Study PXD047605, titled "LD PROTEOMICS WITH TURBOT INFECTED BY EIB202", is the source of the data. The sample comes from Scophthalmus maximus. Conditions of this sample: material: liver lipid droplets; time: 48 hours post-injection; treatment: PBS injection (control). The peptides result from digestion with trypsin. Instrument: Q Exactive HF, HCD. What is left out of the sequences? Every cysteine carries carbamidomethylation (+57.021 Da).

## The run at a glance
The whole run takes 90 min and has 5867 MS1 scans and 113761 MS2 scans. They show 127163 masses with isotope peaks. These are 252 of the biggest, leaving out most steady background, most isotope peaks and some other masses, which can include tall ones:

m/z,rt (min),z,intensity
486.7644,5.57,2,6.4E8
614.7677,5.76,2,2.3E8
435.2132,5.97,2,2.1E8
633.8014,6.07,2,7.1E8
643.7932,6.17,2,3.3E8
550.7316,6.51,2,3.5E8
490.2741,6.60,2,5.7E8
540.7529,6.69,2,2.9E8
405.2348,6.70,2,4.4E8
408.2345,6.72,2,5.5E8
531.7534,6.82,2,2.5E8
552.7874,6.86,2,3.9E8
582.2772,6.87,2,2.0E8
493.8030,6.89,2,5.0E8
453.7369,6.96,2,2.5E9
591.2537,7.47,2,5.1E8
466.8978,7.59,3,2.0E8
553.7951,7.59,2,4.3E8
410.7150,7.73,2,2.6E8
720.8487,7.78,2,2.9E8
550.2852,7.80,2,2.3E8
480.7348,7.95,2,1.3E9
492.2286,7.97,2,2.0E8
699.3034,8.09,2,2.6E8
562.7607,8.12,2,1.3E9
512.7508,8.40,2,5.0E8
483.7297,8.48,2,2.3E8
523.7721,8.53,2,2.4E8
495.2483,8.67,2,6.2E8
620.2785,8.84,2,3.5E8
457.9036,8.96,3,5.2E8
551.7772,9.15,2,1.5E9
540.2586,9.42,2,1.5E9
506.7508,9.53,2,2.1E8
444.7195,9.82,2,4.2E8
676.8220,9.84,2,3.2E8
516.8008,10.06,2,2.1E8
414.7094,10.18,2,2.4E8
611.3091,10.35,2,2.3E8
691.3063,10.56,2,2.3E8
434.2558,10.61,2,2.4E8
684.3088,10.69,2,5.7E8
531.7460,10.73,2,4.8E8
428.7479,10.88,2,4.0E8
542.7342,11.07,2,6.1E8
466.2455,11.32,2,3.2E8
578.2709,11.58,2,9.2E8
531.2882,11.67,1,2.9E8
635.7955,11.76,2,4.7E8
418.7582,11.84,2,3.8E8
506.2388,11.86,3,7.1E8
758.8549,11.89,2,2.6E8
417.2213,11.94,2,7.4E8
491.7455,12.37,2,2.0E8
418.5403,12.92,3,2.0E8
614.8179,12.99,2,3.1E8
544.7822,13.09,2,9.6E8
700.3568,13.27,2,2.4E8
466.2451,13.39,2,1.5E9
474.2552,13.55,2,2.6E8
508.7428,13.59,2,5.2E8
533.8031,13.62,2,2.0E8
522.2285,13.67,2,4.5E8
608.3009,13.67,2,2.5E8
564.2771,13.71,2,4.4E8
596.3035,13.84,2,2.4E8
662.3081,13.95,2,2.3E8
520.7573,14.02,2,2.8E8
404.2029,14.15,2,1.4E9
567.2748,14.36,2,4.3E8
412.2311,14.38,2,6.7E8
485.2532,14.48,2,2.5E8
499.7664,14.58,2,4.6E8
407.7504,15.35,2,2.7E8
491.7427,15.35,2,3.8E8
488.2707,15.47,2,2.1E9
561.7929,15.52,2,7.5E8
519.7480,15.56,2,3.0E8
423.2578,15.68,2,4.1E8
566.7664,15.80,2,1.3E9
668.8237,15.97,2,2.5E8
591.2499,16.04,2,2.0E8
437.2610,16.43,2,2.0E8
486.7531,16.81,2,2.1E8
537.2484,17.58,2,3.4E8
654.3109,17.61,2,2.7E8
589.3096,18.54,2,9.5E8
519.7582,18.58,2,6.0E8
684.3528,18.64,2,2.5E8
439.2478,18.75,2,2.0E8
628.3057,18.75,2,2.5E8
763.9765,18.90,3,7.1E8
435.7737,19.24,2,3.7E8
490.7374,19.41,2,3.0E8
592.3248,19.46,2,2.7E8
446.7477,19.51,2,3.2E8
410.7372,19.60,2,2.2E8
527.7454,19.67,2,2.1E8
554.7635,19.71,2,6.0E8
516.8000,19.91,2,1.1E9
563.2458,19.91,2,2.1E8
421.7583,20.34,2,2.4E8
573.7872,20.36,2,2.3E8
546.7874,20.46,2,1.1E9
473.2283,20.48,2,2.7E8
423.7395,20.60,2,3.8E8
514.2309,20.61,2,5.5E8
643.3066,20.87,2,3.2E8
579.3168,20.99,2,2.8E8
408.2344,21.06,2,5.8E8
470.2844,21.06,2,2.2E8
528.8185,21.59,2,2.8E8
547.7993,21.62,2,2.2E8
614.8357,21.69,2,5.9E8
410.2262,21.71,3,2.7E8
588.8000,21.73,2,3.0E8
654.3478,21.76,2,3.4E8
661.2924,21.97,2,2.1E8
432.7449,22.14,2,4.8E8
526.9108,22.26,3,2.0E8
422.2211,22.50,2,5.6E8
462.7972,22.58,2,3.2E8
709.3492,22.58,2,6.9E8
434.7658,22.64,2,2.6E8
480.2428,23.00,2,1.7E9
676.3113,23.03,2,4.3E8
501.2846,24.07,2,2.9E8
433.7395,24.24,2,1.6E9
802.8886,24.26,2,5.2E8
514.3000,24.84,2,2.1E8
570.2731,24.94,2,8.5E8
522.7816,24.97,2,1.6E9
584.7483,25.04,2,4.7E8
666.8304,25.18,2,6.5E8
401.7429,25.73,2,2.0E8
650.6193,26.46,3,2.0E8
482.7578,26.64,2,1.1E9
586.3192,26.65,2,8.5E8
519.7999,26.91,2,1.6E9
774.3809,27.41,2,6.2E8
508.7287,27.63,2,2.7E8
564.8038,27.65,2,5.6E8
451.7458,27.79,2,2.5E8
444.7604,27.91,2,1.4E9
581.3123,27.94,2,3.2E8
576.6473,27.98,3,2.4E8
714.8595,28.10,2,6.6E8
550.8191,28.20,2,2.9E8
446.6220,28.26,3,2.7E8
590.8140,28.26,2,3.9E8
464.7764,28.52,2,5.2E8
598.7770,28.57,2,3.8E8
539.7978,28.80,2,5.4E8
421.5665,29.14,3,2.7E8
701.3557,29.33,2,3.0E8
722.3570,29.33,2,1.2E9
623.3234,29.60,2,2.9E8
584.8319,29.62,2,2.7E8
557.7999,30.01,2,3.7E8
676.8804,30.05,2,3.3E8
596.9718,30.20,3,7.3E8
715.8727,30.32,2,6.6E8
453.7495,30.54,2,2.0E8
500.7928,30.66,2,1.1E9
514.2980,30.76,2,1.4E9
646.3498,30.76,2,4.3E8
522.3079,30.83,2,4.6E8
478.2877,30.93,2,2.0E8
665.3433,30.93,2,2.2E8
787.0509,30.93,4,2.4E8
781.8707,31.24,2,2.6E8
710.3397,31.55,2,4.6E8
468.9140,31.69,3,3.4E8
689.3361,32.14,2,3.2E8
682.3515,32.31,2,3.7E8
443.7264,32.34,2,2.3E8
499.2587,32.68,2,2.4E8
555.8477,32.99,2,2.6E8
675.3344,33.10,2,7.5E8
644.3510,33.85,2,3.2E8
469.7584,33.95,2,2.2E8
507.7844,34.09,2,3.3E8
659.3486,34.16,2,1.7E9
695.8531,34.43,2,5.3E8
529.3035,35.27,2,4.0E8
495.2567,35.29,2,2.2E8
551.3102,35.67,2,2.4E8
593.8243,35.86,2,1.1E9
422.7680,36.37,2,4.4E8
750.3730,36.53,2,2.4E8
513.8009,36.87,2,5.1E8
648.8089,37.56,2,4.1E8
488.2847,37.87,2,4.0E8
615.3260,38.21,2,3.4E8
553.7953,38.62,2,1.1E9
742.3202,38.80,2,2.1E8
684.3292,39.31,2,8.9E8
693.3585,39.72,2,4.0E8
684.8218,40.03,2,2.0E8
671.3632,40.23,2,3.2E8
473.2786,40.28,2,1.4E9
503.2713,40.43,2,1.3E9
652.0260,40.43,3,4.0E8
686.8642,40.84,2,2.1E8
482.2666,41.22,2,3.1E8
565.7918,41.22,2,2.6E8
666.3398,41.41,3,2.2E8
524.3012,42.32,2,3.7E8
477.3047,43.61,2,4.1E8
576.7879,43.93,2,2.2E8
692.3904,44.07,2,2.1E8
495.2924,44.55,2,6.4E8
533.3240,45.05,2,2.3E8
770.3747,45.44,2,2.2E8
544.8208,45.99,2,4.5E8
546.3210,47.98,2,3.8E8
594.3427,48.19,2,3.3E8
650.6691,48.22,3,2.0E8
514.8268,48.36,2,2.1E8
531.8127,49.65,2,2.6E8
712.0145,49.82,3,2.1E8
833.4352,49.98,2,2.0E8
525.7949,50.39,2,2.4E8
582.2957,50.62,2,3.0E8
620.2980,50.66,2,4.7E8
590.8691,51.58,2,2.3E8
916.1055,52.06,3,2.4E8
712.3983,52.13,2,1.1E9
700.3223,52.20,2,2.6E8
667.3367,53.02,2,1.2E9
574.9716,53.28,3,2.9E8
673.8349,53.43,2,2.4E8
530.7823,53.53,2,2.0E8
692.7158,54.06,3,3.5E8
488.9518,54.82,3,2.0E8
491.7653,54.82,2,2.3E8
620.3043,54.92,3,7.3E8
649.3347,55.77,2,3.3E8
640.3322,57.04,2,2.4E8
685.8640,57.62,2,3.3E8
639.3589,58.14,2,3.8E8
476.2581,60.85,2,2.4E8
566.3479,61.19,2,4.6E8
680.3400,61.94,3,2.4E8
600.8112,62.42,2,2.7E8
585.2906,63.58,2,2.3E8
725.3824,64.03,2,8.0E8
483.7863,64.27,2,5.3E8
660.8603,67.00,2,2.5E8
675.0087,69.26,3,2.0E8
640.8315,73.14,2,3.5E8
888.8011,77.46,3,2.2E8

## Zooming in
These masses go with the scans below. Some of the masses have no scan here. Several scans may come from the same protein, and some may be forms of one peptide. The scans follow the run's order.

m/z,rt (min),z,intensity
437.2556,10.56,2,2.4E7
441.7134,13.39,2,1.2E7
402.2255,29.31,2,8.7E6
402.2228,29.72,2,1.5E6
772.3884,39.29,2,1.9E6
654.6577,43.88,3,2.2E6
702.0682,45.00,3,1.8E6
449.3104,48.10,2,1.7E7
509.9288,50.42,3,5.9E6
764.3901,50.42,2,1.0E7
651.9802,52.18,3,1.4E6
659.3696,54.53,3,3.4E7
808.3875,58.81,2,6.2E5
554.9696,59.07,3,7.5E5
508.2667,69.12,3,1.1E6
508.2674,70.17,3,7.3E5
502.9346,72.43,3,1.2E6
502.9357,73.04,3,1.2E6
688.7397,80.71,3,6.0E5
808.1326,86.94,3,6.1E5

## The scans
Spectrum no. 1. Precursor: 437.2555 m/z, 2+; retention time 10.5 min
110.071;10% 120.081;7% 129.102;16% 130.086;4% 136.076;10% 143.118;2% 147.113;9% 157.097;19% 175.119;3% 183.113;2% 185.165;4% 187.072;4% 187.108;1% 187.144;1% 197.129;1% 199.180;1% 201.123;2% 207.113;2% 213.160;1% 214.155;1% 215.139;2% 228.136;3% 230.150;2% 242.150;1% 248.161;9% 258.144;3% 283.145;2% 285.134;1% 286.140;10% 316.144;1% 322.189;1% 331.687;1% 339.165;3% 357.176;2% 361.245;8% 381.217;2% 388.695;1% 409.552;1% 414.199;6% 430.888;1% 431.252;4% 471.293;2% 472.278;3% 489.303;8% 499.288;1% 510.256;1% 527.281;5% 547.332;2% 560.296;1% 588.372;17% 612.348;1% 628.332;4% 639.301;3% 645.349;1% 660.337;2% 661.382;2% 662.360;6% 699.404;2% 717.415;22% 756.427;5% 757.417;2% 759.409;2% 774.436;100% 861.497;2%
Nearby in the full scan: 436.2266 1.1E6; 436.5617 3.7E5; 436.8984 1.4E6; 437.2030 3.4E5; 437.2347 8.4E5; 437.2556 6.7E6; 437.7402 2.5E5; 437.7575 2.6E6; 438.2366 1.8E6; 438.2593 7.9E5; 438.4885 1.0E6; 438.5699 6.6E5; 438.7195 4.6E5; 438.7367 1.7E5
Suggested sequence: VGEVQITK, probability 99%
Fragment assignments:
mz,ion
129.102,a2
130.086,y1-NH3
147.113,y1
157.097,b2
187.072,internal-GE
187.144,internal-IT-CO
197.129,internal-IT-H2O
214.155,internal-QI-CO
215.139,internal-IT
228.136,internal-VQ
230.150,y2-H2O
242.150,internal-QI
248.161,y2
258.144,a3
286.140,b3
339.165,internal-EVQ-H2O
357.176,internal-EVQ
361.245,y3
414.199,internal-GEVQ
471.293,y4-H2O
472.278,y4-NH3
489.303,y4
588.372,y5
699.404,y6-H2O
717.415,y6
756.427,y7-H2O
757.417,y7-NH3
774.436,y7

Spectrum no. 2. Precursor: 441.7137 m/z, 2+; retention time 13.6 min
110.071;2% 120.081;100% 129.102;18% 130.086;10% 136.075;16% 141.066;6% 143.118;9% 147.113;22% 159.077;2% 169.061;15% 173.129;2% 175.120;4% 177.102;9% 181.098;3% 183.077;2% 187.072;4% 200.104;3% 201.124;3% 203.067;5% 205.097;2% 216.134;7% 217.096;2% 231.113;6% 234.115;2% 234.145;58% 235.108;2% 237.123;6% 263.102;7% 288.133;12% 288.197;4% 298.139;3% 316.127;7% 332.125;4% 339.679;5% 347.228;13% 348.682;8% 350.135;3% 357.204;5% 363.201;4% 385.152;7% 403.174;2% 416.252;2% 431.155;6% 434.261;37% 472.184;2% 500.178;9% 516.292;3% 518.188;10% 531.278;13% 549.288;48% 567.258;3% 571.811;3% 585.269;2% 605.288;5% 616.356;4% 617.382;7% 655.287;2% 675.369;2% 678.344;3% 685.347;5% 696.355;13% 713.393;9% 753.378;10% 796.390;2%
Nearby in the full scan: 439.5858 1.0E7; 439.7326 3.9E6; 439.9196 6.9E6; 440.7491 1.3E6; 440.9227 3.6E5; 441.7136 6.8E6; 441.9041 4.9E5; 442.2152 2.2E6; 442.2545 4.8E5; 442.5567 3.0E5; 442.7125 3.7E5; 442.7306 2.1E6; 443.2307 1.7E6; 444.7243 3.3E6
Suggested sequence: EGFDSISK, probability 99%
Fragment assignments:
mz,ion
120.081,Imm-F
129.102,y1-H2O
130.086,y1-NH3
147.113,y1
159.077,a2
169.061,b2-H2O
173.129,internal-SI-CO
177.102,internal-GF-CO
187.072,b2
201.124,internal-SI
203.067,internal-DS
205.097,internal-GF
216.134,y2-H2O
234.145,y2
235.108,internal-FD-CO
263.102,internal-FD
316.127,b3-H2O
332.125,internal-FDS-H2O
339.679,y6-H2O 2+
347.228,y3
348.682,y6 2+
350.135,internal-FDS
416.252,y4-H2O
431.155,b4-H2O
434.261,y4
518.188,b5-H2O
531.278,y5-H2O
549.288,y5
678.344,y6-H2O
696.355,y6
753.378,y7

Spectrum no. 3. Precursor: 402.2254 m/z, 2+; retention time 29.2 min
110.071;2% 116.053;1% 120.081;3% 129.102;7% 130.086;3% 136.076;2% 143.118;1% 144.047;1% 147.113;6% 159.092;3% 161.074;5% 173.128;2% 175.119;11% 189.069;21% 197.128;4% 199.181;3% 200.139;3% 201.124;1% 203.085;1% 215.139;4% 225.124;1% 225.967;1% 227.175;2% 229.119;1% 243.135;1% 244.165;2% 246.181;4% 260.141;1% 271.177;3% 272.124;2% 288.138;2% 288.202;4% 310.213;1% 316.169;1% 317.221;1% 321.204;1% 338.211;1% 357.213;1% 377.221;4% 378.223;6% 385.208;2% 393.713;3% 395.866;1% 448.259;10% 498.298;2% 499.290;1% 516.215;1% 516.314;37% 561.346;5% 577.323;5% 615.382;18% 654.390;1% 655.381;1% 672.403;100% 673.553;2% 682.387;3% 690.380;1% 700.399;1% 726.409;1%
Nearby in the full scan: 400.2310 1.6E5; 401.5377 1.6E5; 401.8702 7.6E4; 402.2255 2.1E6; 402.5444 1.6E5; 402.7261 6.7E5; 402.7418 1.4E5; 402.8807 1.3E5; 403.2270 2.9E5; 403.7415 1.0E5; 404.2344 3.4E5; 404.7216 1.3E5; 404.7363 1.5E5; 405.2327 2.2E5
Suggested sequence: MGVDIIR, probability 99%
Fragment assignments:
mz,ion
161.074,a2
175.119,y1
189.069,b2
199.181,internal-II-CO
201.124,internal-DI-CO
227.175,internal-II
229.119,internal-DI
260.141,a3
271.177,y2-NH3
272.124,internal-GVD
288.138,b3
288.202,y2
385.208,internal-GVDI
393.713,prec-NH3 2+
498.298,y4-H2O
499.290,y4-NH3
516.314,y4
615.382,y5
654.390,y6-H2O
655.381,y6-NH3
672.403,y6

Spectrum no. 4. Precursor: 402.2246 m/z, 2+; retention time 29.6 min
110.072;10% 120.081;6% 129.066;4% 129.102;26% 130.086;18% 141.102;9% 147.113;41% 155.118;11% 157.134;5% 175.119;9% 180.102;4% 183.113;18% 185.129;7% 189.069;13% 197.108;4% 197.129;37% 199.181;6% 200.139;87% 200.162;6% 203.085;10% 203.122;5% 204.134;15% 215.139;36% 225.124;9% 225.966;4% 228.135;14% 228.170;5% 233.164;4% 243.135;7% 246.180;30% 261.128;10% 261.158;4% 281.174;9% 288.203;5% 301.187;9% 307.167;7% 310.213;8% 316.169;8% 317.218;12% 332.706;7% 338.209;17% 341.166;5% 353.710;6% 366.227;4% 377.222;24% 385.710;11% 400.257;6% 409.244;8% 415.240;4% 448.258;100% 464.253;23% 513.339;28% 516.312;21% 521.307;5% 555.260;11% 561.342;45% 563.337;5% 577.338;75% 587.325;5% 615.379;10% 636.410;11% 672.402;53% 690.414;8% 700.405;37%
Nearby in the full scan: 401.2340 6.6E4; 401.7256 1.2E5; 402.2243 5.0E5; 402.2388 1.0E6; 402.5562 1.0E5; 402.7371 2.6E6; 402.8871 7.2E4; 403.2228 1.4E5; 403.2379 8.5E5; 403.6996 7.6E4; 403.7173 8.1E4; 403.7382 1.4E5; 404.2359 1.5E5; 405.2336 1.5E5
Same precursor as scan 3 and at about the same time. The peaks in common include scan 3's b2, y1, y2, y4, y5 and y6.
Suggested sequence: MGVDIIR, probability 90%
Fragment assignments:
mz,ion
175.119,y1
189.069,b2
288.203,y2
516.312,y4
615.379,y5
672.402,y6

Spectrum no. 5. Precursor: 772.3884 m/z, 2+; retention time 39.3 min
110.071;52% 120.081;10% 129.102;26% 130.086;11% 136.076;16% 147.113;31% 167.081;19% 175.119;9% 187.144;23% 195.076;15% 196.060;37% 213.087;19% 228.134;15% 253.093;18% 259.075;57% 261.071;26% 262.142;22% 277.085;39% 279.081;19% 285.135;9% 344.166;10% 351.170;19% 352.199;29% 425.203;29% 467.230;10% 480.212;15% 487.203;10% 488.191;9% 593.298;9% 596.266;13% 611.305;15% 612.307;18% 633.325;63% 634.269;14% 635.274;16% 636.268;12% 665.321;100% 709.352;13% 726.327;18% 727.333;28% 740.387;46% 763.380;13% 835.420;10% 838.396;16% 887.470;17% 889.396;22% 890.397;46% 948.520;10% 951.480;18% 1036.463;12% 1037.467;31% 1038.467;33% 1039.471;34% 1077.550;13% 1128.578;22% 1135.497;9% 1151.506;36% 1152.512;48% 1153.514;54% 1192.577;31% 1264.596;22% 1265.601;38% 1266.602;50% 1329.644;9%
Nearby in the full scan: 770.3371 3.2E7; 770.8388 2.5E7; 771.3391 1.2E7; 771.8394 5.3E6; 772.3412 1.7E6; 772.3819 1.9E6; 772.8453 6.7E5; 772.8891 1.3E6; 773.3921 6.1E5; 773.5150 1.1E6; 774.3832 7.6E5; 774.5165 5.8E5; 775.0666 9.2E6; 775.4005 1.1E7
Suggested sequence: TLHDELEIIEGM[Oxidation]K, probability 99%
Fragment assignments:
mz,ion
110.071,Imm-H
129.102,y1-H2O
130.086,y1-NH3
147.113,y1
187.144,a2
351.170,y3
352.199,b3
467.230,b4
480.212,y4
487.203,internal-DELE
593.298,y5
596.266,b5
633.325,y11-CH4SO 2+
665.321,y11 2+
709.352,b6
740.387,prec-CH4SO 2+
763.380,prec-H2O 2+
835.420,y7
838.396,b7
951.480,b8
1077.550,y9
1128.578,y10-CH4SO
1192.577,y10
1329.644,y11

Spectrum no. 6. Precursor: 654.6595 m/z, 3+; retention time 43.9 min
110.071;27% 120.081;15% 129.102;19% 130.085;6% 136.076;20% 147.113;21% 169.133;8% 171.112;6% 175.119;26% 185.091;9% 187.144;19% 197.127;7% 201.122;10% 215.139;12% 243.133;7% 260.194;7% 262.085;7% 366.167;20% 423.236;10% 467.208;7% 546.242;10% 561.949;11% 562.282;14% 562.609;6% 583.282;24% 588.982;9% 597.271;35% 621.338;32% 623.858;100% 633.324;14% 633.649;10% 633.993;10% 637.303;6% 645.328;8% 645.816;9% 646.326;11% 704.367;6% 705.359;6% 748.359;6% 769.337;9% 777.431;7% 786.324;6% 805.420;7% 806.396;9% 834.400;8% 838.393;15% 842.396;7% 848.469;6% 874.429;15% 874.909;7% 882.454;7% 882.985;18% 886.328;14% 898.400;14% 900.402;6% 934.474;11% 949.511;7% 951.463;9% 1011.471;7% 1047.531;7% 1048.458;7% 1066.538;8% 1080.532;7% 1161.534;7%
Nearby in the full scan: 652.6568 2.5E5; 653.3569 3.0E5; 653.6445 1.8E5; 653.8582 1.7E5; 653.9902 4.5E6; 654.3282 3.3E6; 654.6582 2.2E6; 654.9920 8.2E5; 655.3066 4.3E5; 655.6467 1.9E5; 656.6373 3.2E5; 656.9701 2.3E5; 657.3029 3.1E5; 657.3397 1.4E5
Compared with scan 5, this peptide measures about 418.19 Da heavier. Shared peaks include that scan's b7 and b8. Shifted by that mass, divided by the ion's charge: that scan's y4 to 898.400 (y7 here), y11 2+ to 874.429 (y14 2+ here).
Suggested sequence: TLHDELEIIEGM[Oxidation]KFDR, probability 90%
Fragment assignments:
mz,ion
110.071,Imm-H
120.081,Imm-F
175.119,y1
187.144,a2
197.127,b2-H2O
215.139,b2
583.282,y14 3+
633.324,prec-CH4SO 3+
838.393,b7
874.429,y14 2+
898.400,y7
951.463,b8

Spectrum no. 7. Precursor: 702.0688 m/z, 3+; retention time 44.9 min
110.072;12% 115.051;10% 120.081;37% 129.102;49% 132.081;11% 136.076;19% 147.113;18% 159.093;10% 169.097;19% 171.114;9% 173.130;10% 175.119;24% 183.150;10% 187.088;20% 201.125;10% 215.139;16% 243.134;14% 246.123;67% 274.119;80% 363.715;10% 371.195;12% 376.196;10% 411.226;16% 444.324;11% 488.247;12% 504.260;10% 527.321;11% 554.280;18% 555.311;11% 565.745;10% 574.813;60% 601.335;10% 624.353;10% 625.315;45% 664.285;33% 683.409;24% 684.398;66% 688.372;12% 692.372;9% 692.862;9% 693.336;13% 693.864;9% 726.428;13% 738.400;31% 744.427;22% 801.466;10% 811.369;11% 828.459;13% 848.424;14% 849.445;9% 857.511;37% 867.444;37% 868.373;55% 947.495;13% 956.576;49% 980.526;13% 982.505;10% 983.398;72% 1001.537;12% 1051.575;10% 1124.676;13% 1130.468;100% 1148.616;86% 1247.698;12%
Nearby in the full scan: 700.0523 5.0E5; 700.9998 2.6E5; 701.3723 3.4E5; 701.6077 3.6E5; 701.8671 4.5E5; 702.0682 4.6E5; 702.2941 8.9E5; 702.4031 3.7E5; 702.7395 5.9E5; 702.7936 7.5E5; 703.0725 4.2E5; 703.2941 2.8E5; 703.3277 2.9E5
Suggested sequence: KISTVQSIVPALEIANQHR, probability 99%
Fragment assignments:
mz,ion
110.072,Imm-H
175.119,y1
363.715,b7-H2O 2+
411.226,internal-PALE
527.321,b10 2+
554.280,y4
574.813,y10 2+
624.353,y11 2+
625.315,y5
738.400,y6
744.427,b7
849.445,y7-H2O
857.511,b8
867.444,y7
956.576,b9
980.526,y8
1051.575,y9
1124.676,b11
1148.616,y10
1247.698,y11
Apparently also in the isolation window: SWFDGFCQSNR (2+, m/z 702.29): b2 274.119, y3 376.196, y5 664.285, y7 868.373, y8 983.398, y9 1130.468

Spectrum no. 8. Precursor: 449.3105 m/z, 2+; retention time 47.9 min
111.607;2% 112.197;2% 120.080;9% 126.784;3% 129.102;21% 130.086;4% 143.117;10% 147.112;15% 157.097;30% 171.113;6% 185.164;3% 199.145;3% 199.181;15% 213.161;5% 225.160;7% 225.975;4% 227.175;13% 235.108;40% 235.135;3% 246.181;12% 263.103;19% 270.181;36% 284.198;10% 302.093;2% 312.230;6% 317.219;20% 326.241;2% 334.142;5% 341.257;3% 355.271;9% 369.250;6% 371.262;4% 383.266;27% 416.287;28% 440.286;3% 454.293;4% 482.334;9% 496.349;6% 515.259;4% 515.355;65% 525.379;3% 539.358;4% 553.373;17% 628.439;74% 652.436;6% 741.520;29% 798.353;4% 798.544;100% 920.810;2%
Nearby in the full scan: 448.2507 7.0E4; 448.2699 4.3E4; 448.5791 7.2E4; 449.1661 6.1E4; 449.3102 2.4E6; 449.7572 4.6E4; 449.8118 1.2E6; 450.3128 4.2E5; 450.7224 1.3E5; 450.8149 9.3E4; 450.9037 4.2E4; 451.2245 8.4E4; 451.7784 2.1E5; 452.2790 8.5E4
Suggested sequence: VGLLVVAVK, probability 99%
Fragment assignments:
mz,ion
129.102,a2
130.086,y1-NH3
143.117,internal-GL-CO
147.112,y1
157.097,b2
171.113,internal-GL
185.164,internal-LV-CO
199.145,internal-VV
199.181,internal-LL-CO
213.161,internal-LV
227.175,internal-LL
246.181,y2
270.181,b3
284.198,internal-GLL
312.230,internal-LVV
317.219,y3
326.241,internal-LLV
355.271,a4
369.250,internal-VVAV
371.262,y7 2+
383.266,b4
416.287,y4
482.334,b5
515.355,y5
628.439,y6
652.436,b7
741.520,y7
798.544,y8

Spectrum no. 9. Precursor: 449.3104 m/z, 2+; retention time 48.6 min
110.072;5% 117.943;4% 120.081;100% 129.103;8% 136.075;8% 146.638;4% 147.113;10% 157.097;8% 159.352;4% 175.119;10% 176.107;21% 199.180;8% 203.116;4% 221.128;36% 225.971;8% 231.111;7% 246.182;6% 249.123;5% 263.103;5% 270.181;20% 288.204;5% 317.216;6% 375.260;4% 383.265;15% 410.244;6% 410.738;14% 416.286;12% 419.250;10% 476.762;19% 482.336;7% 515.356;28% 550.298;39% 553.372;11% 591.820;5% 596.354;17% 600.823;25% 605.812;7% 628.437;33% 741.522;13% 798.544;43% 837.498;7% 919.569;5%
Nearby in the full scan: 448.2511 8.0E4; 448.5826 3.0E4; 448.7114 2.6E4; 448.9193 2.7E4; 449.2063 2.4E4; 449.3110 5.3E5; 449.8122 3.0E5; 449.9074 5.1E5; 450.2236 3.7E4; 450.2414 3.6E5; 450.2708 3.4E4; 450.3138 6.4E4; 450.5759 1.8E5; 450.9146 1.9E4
The same precursor as scan 8. Shared peaks include scan 8's y1, y2, y3, y4, y5, y6, y7 and y8.
Suggested sequence: VGLLVVAVK, probability 99%
Fragment assignments:
mz,ion
129.103,a2
147.113,y1
157.097,b2
246.182,y2
270.181,b3
317.216,y3
383.265,b4
416.286,y4
482.336,b5
515.356,y5
628.437,y6
741.522,y7
798.544,y8

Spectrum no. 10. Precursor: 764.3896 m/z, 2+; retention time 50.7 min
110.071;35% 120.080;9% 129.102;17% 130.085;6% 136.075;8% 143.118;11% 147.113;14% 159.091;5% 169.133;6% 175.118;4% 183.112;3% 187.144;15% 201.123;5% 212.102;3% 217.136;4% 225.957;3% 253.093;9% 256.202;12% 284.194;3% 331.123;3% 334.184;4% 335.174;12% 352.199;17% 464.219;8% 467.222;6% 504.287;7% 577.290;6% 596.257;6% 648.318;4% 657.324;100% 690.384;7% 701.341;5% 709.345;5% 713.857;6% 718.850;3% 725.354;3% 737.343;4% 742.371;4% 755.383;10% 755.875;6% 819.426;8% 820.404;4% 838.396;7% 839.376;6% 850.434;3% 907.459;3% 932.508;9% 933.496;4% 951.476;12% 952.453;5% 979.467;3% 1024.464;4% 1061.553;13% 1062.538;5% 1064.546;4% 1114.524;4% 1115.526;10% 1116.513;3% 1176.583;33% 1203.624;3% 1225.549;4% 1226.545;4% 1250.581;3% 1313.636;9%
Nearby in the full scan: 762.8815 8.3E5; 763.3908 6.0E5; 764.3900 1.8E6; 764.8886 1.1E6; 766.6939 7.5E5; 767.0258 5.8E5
Against scan 5, the neutral mass is about 16.00 Da lighter. Shared peaks include scan 5's b3, b4, b5, b6, b7, b8 and y1. Shifted by that mass: scan 5's y3 to 335.174, y4 to 464.219, y5 to 577.290, y7 to 819.426, y9 to 1061.553.
Suggested sequence: TLHDELEIIEGMK, probability 99%
Fragment assignments:
mz,ion
110.071,Imm-H
129.102,y1-H2O
130.085,y1-NH3
147.113,y1
187.144,a2
253.093,internal-HD
334.184,b3-H2O
335.174,y3
352.199,b3
464.219,y4
467.222,b4
577.290,y5
596.257,b5
648.318,y11-H2O 2+
657.324,y11 2+
690.384,y6
709.345,b6
713.857,y12 2+
755.383,prec-H2O 2+
755.875,prec-NH3 2+
819.426,y7
838.396,b7
932.508,y8
951.476,b8
1061.553,y9
1064.546,b9
1176.583,y10
1313.636,y11

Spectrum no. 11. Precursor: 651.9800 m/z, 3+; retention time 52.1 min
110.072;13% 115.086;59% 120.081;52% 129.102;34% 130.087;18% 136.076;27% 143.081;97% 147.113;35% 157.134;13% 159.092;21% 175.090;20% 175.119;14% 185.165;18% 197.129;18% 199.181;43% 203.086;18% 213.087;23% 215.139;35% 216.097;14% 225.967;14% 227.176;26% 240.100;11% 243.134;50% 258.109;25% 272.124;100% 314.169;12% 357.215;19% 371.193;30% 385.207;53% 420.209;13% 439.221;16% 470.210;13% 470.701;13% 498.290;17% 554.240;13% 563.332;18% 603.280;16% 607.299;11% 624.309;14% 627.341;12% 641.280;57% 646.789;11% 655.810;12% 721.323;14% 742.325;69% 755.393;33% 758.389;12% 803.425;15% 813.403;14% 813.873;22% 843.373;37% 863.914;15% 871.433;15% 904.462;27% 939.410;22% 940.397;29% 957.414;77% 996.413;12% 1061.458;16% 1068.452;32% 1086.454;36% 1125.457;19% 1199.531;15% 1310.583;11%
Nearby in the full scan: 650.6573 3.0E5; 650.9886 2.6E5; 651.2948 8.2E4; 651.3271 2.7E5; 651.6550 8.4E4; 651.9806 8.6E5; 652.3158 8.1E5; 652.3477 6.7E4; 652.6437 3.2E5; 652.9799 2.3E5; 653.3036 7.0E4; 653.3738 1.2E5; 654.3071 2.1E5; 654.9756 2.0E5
Suggested sequence: AAEIIEQLENTTSDYEK, probability 99%
Fragment assignments:
mz,ion
115.086,a2
129.102,y1-H2O
130.087,y1-NH3
136.076,Imm-Y
143.081,b2
147.113,y1
199.181,internal-II-CO
215.139,internal-EI-CO
216.097,internal-NT
227.176,internal-II
240.100,internal-EQ-H2O
243.134,internal-EI
258.109,internal-EQ
272.124,b3
314.169,internal-AEI
357.215,a4
371.193,internal-IEQ
385.207,b4
439.221,y3
470.210,y8-H2O 2+
470.701,y8-NH3 2+
498.290,b5
554.240,y4
627.341,b6
641.280,y5
742.325,y6
755.393,b7
843.373,y7
939.410,y8-H2O
940.397,y8-NH3
957.414,y8
1068.452,y9-H2O
1086.454,y9
1199.531,y10
1310.583,y11-NH3
Apparently also in the isolation window: MAATEVLIEM[Oxidation]QDWTGDK (3+, m/z 651.97): b2 203.086, y4 420.209, b6 603.280, y8 996.413, y9 1125.457

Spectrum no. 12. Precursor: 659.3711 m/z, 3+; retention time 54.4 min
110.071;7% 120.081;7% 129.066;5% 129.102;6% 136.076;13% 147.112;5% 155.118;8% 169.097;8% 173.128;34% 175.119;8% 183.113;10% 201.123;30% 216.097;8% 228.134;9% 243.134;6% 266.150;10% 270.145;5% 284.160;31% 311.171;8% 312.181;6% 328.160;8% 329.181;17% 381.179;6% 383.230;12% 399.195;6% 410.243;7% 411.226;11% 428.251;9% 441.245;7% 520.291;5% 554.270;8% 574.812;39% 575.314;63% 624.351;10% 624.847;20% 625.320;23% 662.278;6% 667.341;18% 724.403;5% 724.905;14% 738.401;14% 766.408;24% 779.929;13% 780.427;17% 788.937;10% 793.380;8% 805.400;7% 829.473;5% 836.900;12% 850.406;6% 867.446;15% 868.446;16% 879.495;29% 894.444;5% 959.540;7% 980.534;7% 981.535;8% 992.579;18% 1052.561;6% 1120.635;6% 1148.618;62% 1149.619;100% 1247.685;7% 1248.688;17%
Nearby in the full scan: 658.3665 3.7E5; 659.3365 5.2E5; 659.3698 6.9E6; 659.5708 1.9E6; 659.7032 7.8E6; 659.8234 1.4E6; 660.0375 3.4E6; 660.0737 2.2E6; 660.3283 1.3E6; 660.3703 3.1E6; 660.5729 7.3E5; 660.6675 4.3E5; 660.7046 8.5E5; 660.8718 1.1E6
Relative to scan 7, the neutral mass is about 128.09 Da lighter. Shared peaks include scan 7's y5, y6, y7, y8, y10, y10 2+, y11 and y11 2+.
Suggested sequence: ISTVQSIVPALEIANQHR, probability 99%
Fragment assignments:
mz,ion
110.071,Imm-H
169.097,internal-PA
173.128,a2
175.119,y1
183.113,b2-H2O
201.123,b2
216.097,internal-QS
228.134,internal-VQ
243.134,internal-LE
284.160,b3-H2O
311.171,internal-TVQ-H2O
312.181,y2
329.181,internal-TVQ
383.230,b4-H2O
411.226,internal-PALE
428.251,internal-VQSI
574.812,y10 2+
624.351,y11 2+
625.320,y5
724.403,y13 2+
738.401,y6
779.929,y14-NH3 2+
780.427,y14-NH3 2+ isotope
850.406,y7-NH3
867.446,y7
868.446,y7 isotope
879.495,y16-H2O 2+
980.534,y8
981.535,y8 isotope
1148.618,y10
1247.685,y11

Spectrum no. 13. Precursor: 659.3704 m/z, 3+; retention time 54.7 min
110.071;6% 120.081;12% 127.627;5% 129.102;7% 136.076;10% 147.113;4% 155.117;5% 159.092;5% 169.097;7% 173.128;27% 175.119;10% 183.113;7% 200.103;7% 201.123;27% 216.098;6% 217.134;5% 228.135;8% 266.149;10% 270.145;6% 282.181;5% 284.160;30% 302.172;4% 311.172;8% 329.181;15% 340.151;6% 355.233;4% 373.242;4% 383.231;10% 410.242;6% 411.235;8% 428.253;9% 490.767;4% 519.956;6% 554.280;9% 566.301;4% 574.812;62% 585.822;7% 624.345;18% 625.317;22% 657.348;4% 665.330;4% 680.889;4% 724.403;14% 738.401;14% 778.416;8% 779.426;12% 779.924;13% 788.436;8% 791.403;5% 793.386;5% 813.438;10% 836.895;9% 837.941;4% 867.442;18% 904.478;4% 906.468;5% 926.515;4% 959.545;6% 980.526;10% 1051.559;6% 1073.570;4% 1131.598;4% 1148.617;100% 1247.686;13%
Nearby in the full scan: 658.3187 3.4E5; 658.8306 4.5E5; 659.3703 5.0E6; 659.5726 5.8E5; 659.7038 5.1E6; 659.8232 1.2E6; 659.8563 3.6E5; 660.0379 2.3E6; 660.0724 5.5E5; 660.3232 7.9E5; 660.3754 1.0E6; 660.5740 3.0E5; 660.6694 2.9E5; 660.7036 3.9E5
Same precursor as scan 12 and at about the same time. The peaks in common include that scan's y6, y7, y8, y10, y10 2+, y11, y11 2+ and y13 2+.
Suggested sequence: ISTVQSIVPALEIANQHR, probability 99%
Fragment assignments:
mz,ion
110.071,Imm-H
169.097,internal-PA
173.128,a2
175.119,y1
183.113,b2-H2O
201.123,b2
216.098,internal-QS
228.135,internal-VQ
282.181,internal-PAL
284.160,b3-H2O
302.172,b3
311.172,internal-TVQ-H2O
329.181,internal-TVQ
383.231,b4-H2O
428.253,internal-VQSI
490.767,y8 2+
554.280,y4
566.301,y10-NH3 2+
574.812,y10 2+
624.345,y11 2+
625.317,y5
680.889,y12 2+
724.403,y13 2+
738.401,y6
779.426,y14-H2O 2+
779.924,y14-NH3 2+
788.436,y14 2+
867.442,y7
980.526,y8
1051.559,y9
1131.598,y10-NH3
1148.617,y10
1247.686,y11

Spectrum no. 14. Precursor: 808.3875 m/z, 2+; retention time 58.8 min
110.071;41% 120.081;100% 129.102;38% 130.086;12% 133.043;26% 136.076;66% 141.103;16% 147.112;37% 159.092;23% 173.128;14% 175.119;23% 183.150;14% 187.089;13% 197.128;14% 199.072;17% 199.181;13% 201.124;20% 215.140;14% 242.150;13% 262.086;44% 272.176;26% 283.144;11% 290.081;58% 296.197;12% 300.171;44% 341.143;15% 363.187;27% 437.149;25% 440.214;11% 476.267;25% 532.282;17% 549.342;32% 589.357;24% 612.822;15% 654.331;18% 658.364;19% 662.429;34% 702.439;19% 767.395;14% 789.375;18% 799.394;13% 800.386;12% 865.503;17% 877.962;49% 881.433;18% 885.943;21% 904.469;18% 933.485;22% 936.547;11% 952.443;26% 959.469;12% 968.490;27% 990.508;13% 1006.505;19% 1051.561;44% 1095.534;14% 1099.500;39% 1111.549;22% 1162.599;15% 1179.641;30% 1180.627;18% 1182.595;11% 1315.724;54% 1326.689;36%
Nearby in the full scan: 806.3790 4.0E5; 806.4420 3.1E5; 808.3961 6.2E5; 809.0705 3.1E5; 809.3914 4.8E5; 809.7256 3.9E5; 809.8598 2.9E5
Suggested sequence: CEFQDAYLLLSEK, probability 99%
Fragment assignments:
mz,ion
120.081,Imm-F
129.102,y1-H2O
130.086,y1-NH3
133.043,a1
136.076,Imm-Y
147.112,y1
262.086,a2
290.081,b2
363.187,y3
437.149,b3
476.267,y4
589.357,y5
702.439,y6
799.394,prec-H2O 2+
865.503,y7
936.547,y8
1051.561,y9
1162.599,y10-NH3
1179.641,y10
1326.689,y11

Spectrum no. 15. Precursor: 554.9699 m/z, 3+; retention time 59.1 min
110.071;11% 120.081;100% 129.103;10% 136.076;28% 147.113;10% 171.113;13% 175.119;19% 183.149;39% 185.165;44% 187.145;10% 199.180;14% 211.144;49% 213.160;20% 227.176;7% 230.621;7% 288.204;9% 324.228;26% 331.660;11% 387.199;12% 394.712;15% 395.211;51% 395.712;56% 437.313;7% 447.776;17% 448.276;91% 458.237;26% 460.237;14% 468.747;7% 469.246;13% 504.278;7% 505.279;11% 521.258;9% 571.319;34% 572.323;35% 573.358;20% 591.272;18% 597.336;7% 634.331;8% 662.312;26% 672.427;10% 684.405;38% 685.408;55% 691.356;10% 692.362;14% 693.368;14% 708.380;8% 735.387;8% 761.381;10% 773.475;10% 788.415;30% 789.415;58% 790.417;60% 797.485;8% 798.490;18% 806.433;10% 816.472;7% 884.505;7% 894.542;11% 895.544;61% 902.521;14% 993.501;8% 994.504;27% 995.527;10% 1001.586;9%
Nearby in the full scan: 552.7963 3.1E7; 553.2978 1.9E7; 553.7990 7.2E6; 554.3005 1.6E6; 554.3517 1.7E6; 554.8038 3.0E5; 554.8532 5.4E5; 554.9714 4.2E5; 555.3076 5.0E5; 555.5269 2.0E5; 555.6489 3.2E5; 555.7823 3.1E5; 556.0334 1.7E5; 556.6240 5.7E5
Suggested sequence: RGVM[Oxidation]MAVETVIAELK, probability 90%
Fragment assignments:
mz,ion
129.103,y1-H2O
147.113,y1
230.621,b4 2+
331.660,b6 2+
460.237,b4
573.358,y5
591.272,b5
662.312,b6
672.427,y6
761.381,b7
773.475,y7
884.505,y8-H2O
902.521,y8
1001.586,y9

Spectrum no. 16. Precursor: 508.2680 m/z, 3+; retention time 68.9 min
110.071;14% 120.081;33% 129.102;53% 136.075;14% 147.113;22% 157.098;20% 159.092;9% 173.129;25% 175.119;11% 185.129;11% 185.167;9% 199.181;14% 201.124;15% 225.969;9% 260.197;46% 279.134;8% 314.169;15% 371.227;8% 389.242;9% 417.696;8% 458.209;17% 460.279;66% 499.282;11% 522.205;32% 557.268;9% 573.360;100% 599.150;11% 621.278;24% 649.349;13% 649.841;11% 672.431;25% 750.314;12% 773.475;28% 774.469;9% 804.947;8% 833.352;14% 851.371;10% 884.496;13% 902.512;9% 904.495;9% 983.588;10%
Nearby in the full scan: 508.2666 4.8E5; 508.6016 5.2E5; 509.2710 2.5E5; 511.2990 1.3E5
Compared with scan 15, the neutral mass is about 140.11 Da lighter. The peaks in common include that scan's y1, y5, y6, y7 and y8. Shifted by that mass: that scan's b6 to 522.205 (b5 here), b7 to 621.278 (b6 here).
Suggested sequence: GVM[Oxidation]M[Oxidation]AVETVIAELK, probability 99%
Fragment assignments:
mz,ion
129.102,a2
147.113,y1
157.098,b2
173.129,internal-TV-CO
185.129,internal-IA
201.124,internal-TV
260.197,y2
314.169,internal-IAE
371.227,y3-H2O
389.242,y3
458.209,b5-CH4SO
460.279,y4
522.205,b5
573.360,y5
621.278,b6
672.431,y6
750.314,b7
773.475,y7
833.352,b8-H2O
851.371,b8
884.496,y8-H2O
902.512,y8
983.588,y9-H2O

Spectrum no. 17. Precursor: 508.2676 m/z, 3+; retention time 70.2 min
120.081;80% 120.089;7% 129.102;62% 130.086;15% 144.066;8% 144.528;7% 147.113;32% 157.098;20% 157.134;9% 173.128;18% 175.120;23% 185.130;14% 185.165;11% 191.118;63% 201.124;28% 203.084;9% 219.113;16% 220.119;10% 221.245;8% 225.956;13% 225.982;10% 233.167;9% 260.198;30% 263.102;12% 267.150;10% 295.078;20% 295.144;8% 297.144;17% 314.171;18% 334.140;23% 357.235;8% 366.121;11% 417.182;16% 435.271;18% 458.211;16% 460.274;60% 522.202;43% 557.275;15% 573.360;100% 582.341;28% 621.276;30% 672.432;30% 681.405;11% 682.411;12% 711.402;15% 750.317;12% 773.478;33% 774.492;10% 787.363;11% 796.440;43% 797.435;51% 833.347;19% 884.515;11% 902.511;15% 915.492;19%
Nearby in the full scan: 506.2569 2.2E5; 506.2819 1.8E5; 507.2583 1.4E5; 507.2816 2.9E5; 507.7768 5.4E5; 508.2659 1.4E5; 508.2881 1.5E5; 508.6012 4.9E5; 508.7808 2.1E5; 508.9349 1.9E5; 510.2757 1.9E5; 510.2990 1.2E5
The same precursor as scan 16. Shared peaks include that scan's b7, y1, y2, y4, y5, y6, y7 and y8.
Suggested sequence: GVM[Oxidation]M[Oxidation]AVETVIAELK, probability 99%
Fragment assignments:
mz,ion
129.102,a2
130.086,y1-NH3
147.113,y1
157.098,b2
157.134,internal-IA-CO
173.128,internal-TV-CO
185.130,internal-IA
201.124,internal-TV
260.198,y2
295.078,internal-M[Oxidation]M[Oxidation]
314.171,internal-IAE
458.211,b5-CH4SO
460.274,y4
522.202,b5
557.275,b6-CH4SO
573.360,y5
621.276,b6
672.432,y6
750.317,b7
773.478,y7
787.363,b8-CH4SO
833.347,b8-H2O
884.515,y8-H2O
902.511,y8

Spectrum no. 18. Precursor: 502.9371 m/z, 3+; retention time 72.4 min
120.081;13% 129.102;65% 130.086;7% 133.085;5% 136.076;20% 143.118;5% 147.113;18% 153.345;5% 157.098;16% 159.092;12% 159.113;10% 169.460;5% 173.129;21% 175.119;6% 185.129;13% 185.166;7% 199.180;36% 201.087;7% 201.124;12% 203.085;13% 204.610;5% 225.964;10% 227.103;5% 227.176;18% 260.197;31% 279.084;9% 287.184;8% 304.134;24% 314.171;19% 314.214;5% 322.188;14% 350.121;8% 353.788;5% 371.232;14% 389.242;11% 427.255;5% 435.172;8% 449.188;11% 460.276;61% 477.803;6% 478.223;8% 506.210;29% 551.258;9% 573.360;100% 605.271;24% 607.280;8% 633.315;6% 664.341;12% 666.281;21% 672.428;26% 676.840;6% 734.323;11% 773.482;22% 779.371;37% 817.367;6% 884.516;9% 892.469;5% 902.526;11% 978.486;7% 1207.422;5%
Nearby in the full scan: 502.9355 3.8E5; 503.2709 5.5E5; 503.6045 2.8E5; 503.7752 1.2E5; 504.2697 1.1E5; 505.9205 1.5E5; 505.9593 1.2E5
Relative to scan 17, the neutral mass is about 15.99 Da lighter. The peaks in common include scan 17's b2, y1, y2, y4, y5, y6, y7 and y8. Moved by the same mass: scan 17's b5 to 506.210, b6 to 605.271, b7 to 734.323.
Suggested sequence: GVM[Oxidation]MAVETVIAELK, probability 90% or GVMM[Oxidation]AVETVIAELK, probability 10%
Fragment assignments (top candidate):
mz,ion
129.102,a2
130.086,y1-NH3
147.113,y1
157.098,b2
173.129,internal-TV-CO
185.129,internal-IA
201.087,internal-AE
201.124,internal-TV
203.085,internal-MA
260.197,y2
279.084,internal-M[Oxidation]M
287.184,y5 2+
304.134,b3
314.171,internal-IAE
350.121,internal-M[Oxidation]MA
371.232,y3-H2O
389.242,y3
427.255,internal-IAEL
435.172,b4
449.188,internal-VM[Oxidation]MA
460.276,y4
506.210,b5
573.360,y5
605.271,b6
672.428,y6
734.323,b7
773.482,y7
817.367,b8-H2O
884.516,y8-H2O
902.526,y8

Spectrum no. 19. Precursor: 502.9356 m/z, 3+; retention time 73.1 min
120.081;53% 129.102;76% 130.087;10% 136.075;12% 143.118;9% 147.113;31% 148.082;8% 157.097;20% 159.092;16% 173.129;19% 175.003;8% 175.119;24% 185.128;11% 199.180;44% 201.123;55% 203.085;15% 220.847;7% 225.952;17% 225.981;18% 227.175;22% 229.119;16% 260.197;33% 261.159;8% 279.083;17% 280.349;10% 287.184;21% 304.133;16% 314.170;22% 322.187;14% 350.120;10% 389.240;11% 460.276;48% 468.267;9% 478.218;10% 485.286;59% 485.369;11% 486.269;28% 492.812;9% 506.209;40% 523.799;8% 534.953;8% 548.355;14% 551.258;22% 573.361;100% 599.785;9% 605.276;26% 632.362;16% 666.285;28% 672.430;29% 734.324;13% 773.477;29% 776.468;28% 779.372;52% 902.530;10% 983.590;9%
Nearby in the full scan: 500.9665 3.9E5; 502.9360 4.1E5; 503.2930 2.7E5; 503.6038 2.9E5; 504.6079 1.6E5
The same precursor as scan 18. Recurring here: scan 18's y1, y2, y3, y4, y5, y5 2+, y6 and y7.
Suggested sequence: GVM[Oxidation]MAVETVIAELK, probability 90% or GVMM[Oxidation]AVETVIAELK, probability 5%
Fragment assignments (top candidate):
mz,ion
129.102,a2
130.087,y1-NH3
147.113,y1
157.097,b2
173.129,internal-TV-CO
185.128,internal-IA
201.123,internal-TV
203.085,internal-MA
229.119,internal-VE
260.197,y2
279.083,internal-M[Oxidation]M
287.184,y5 2+
304.133,b3
314.170,internal-IAE
350.120,internal-M[Oxidation]MA
389.240,y3
460.276,y4
478.218,a5
506.209,b5
573.361,y5
605.276,b6
672.430,y6
734.324,b7
773.477,y7

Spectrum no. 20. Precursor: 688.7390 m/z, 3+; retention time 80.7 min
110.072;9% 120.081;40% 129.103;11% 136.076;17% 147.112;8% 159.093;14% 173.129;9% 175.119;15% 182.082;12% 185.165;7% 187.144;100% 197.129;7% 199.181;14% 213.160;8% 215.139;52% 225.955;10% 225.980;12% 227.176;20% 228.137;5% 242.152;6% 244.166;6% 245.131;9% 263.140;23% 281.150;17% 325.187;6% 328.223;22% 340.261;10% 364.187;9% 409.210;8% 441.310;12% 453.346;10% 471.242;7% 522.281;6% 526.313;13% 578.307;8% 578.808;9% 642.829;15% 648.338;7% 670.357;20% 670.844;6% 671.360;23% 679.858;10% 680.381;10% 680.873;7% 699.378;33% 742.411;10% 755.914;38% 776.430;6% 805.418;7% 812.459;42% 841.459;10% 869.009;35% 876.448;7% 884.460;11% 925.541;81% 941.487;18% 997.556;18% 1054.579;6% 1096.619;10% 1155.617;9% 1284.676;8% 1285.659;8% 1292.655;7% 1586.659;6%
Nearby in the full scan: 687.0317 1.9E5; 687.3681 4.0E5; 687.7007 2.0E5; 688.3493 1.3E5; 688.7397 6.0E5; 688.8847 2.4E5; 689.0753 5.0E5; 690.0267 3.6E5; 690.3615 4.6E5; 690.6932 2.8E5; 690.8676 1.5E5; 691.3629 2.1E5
Suggested sequence: TILLLLLETLGDKDHTIR, probability 50% or TLLLLLLETLGDKDHTIR, probability 50%
Fragment assignments (top candidate):
mz,ion
110.072,Imm-H
175.119,y1
187.144,a2
197.129,b2-H2O
199.181,internal-IL-CO
215.139,b2
227.176,internal-IL
328.223,b3
340.261,internal-ILL
441.310,b4
453.346,internal-ILLL
471.242,y8 2+
526.313,y4
578.307,y10 2+
578.808,y10 2+ isotope
642.829,y11 2+
699.378,y12 2+
755.914,y13 2+
812.459,y14 2+
869.009,y15 2+
884.460,y7
925.541,y16 2+
941.487,y8
1054.579,y9
1155.617,y10
1284.676,y11

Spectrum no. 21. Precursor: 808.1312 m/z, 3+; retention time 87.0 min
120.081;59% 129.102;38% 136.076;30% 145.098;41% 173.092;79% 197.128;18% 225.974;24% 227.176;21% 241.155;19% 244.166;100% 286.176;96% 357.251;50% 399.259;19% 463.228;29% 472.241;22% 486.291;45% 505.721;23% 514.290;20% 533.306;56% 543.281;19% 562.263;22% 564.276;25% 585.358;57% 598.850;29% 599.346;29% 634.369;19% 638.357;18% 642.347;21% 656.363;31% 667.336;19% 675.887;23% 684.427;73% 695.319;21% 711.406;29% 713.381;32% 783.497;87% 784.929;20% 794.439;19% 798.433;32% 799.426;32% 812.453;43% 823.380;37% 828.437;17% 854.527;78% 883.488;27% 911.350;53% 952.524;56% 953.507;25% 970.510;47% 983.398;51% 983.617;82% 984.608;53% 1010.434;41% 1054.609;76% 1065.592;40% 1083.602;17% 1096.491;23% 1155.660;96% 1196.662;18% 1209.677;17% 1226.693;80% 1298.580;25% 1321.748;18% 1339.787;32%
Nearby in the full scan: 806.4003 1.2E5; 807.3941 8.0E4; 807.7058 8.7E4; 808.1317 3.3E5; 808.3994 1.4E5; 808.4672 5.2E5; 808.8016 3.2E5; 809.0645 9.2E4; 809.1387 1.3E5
Suggested sequence: TALLDAAGVASLLATAEAVVVELPK, probability 99%
Fragment assignments:
mz,ion
129.102,y1-H2O
145.098,a2
173.092,b2
227.176,internal-LL
244.166,y2
286.176,b3
357.251,y3
399.259,b4
486.291,y4
514.290,b5
585.358,y5
638.357,b7-H2O
656.363,b7
684.427,y6
713.381,b8
783.497,y7
794.439,b9-H2O
812.453,b9
854.527,y8
883.488,b10
952.524,b11-H2O
970.510,b11
1054.609,y10
1065.592,b12-H2O
1083.602,b12
1155.660,y11
1209.677,y12-NH3
1226.693,y12
1321.748,y13-H2O
1339.787,y13

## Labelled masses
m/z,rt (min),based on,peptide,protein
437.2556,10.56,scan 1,VGEVQITK,"60 kDa heat shock protein, mitochondrial (A0A2U9CFK5)"
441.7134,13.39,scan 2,EGFDSISK,"60 kDa heat shock protein, mitochondrial (A0A2U9CFK5)"
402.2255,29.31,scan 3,MGVDIIR,"60 kDa heat shock protein, mitochondrial (A0A2U9CFK5)"
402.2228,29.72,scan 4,MGVDIIR,"60 kDa heat shock protein, mitochondrial (A0A2U9CFK5)"
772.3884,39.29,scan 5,TLHDELEIIEGM[Oxidation]K,"60 kDa heat shock protein, mitochondrial (A0A2U9CFK5)"
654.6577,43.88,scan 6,TLHDELEIIEGM[Oxidation]KFDR,"60 kDa heat shock protein, mitochondrial (A0A2U9CFK5)"
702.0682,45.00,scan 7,KISTVQSIVPALEIANQHR,"60 kDa heat shock protein, mitochondrial (A0A2U9CFK5)"
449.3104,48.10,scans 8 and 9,VGLLVVAVK,"60 kDa heat shock protein, mitochondrial (A0A2U9CFK5)"
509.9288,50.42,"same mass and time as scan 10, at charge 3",TLHDELEIIEGMK,"60 kDa heat shock protein, mitochondrial (A0A2U9CFK5)"
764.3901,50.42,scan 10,TLHDELEIIEGMK,"60 kDa heat shock protein, mitochondrial (A0A2U9CFK5)"
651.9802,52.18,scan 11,AAEIIEQLENTTSDYEK,"60 kDa heat shock protein, mitochondrial (A0A2U9CFK5)"
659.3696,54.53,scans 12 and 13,ISTVQSIVPALEIANQHR,"60 kDa heat shock protein, mitochondrial (A0A2U9CFK5)"
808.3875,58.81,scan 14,CEFQDAYLLLSEK,"60 kDa heat shock protein, mitochondrial (A0A2U9CFK5)"
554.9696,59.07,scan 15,RGVM[Oxidation]MAVETVIAELK,"60 kDa heat shock protein, mitochondrial (A0A2U9CFK5)"
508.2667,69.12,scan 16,GVM[Oxidation]M[Oxidation]AVETVIAELK,"60 kDa heat shock protein, mitochondrial (A0A2U9CFK5)"
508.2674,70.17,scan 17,GVM[Oxidation]M[Oxidation]AVETVIAELK,"60 kDa heat shock protein, mitochondrial (A0A2U9CFK5)"
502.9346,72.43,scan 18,GVM[Oxidation]MAVETVIAELK (site uncertain),"60 kDa heat shock protein, mitochondrial (A0A2U9CFK5)"
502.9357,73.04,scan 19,GVM[Oxidation]MAVETVIAELK (site uncertain),"60 kDa heat shock protein, mitochondrial (A0A2U9CFK5)"
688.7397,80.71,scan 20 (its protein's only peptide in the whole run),TILLLLLETLGDKDHTIR (I or L uncertain),CLASP1 (rests on one peptide)
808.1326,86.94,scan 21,TALLDAAGVASLLATAEAVVVELPK,"60 kDa heat shock protein, mitochondrial (A0A2U9CFK5)"

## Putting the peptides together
- Scans 1, 2, 3, 4, 5, 6, 7, 8, 9, 10, 11, 12, 13, 14, 15, 16, 17, 18, 19 and 21: 13 peptides of 60 kDa heat shock protein, mitochondrial (SMAX5B_010229, A0A2U9CFK5). These scans cover residues 145-152, 161-175, 225-240, 256-287, 312-320, 364-371, 390-406, 482-488 and 546-570 of its 594 residues.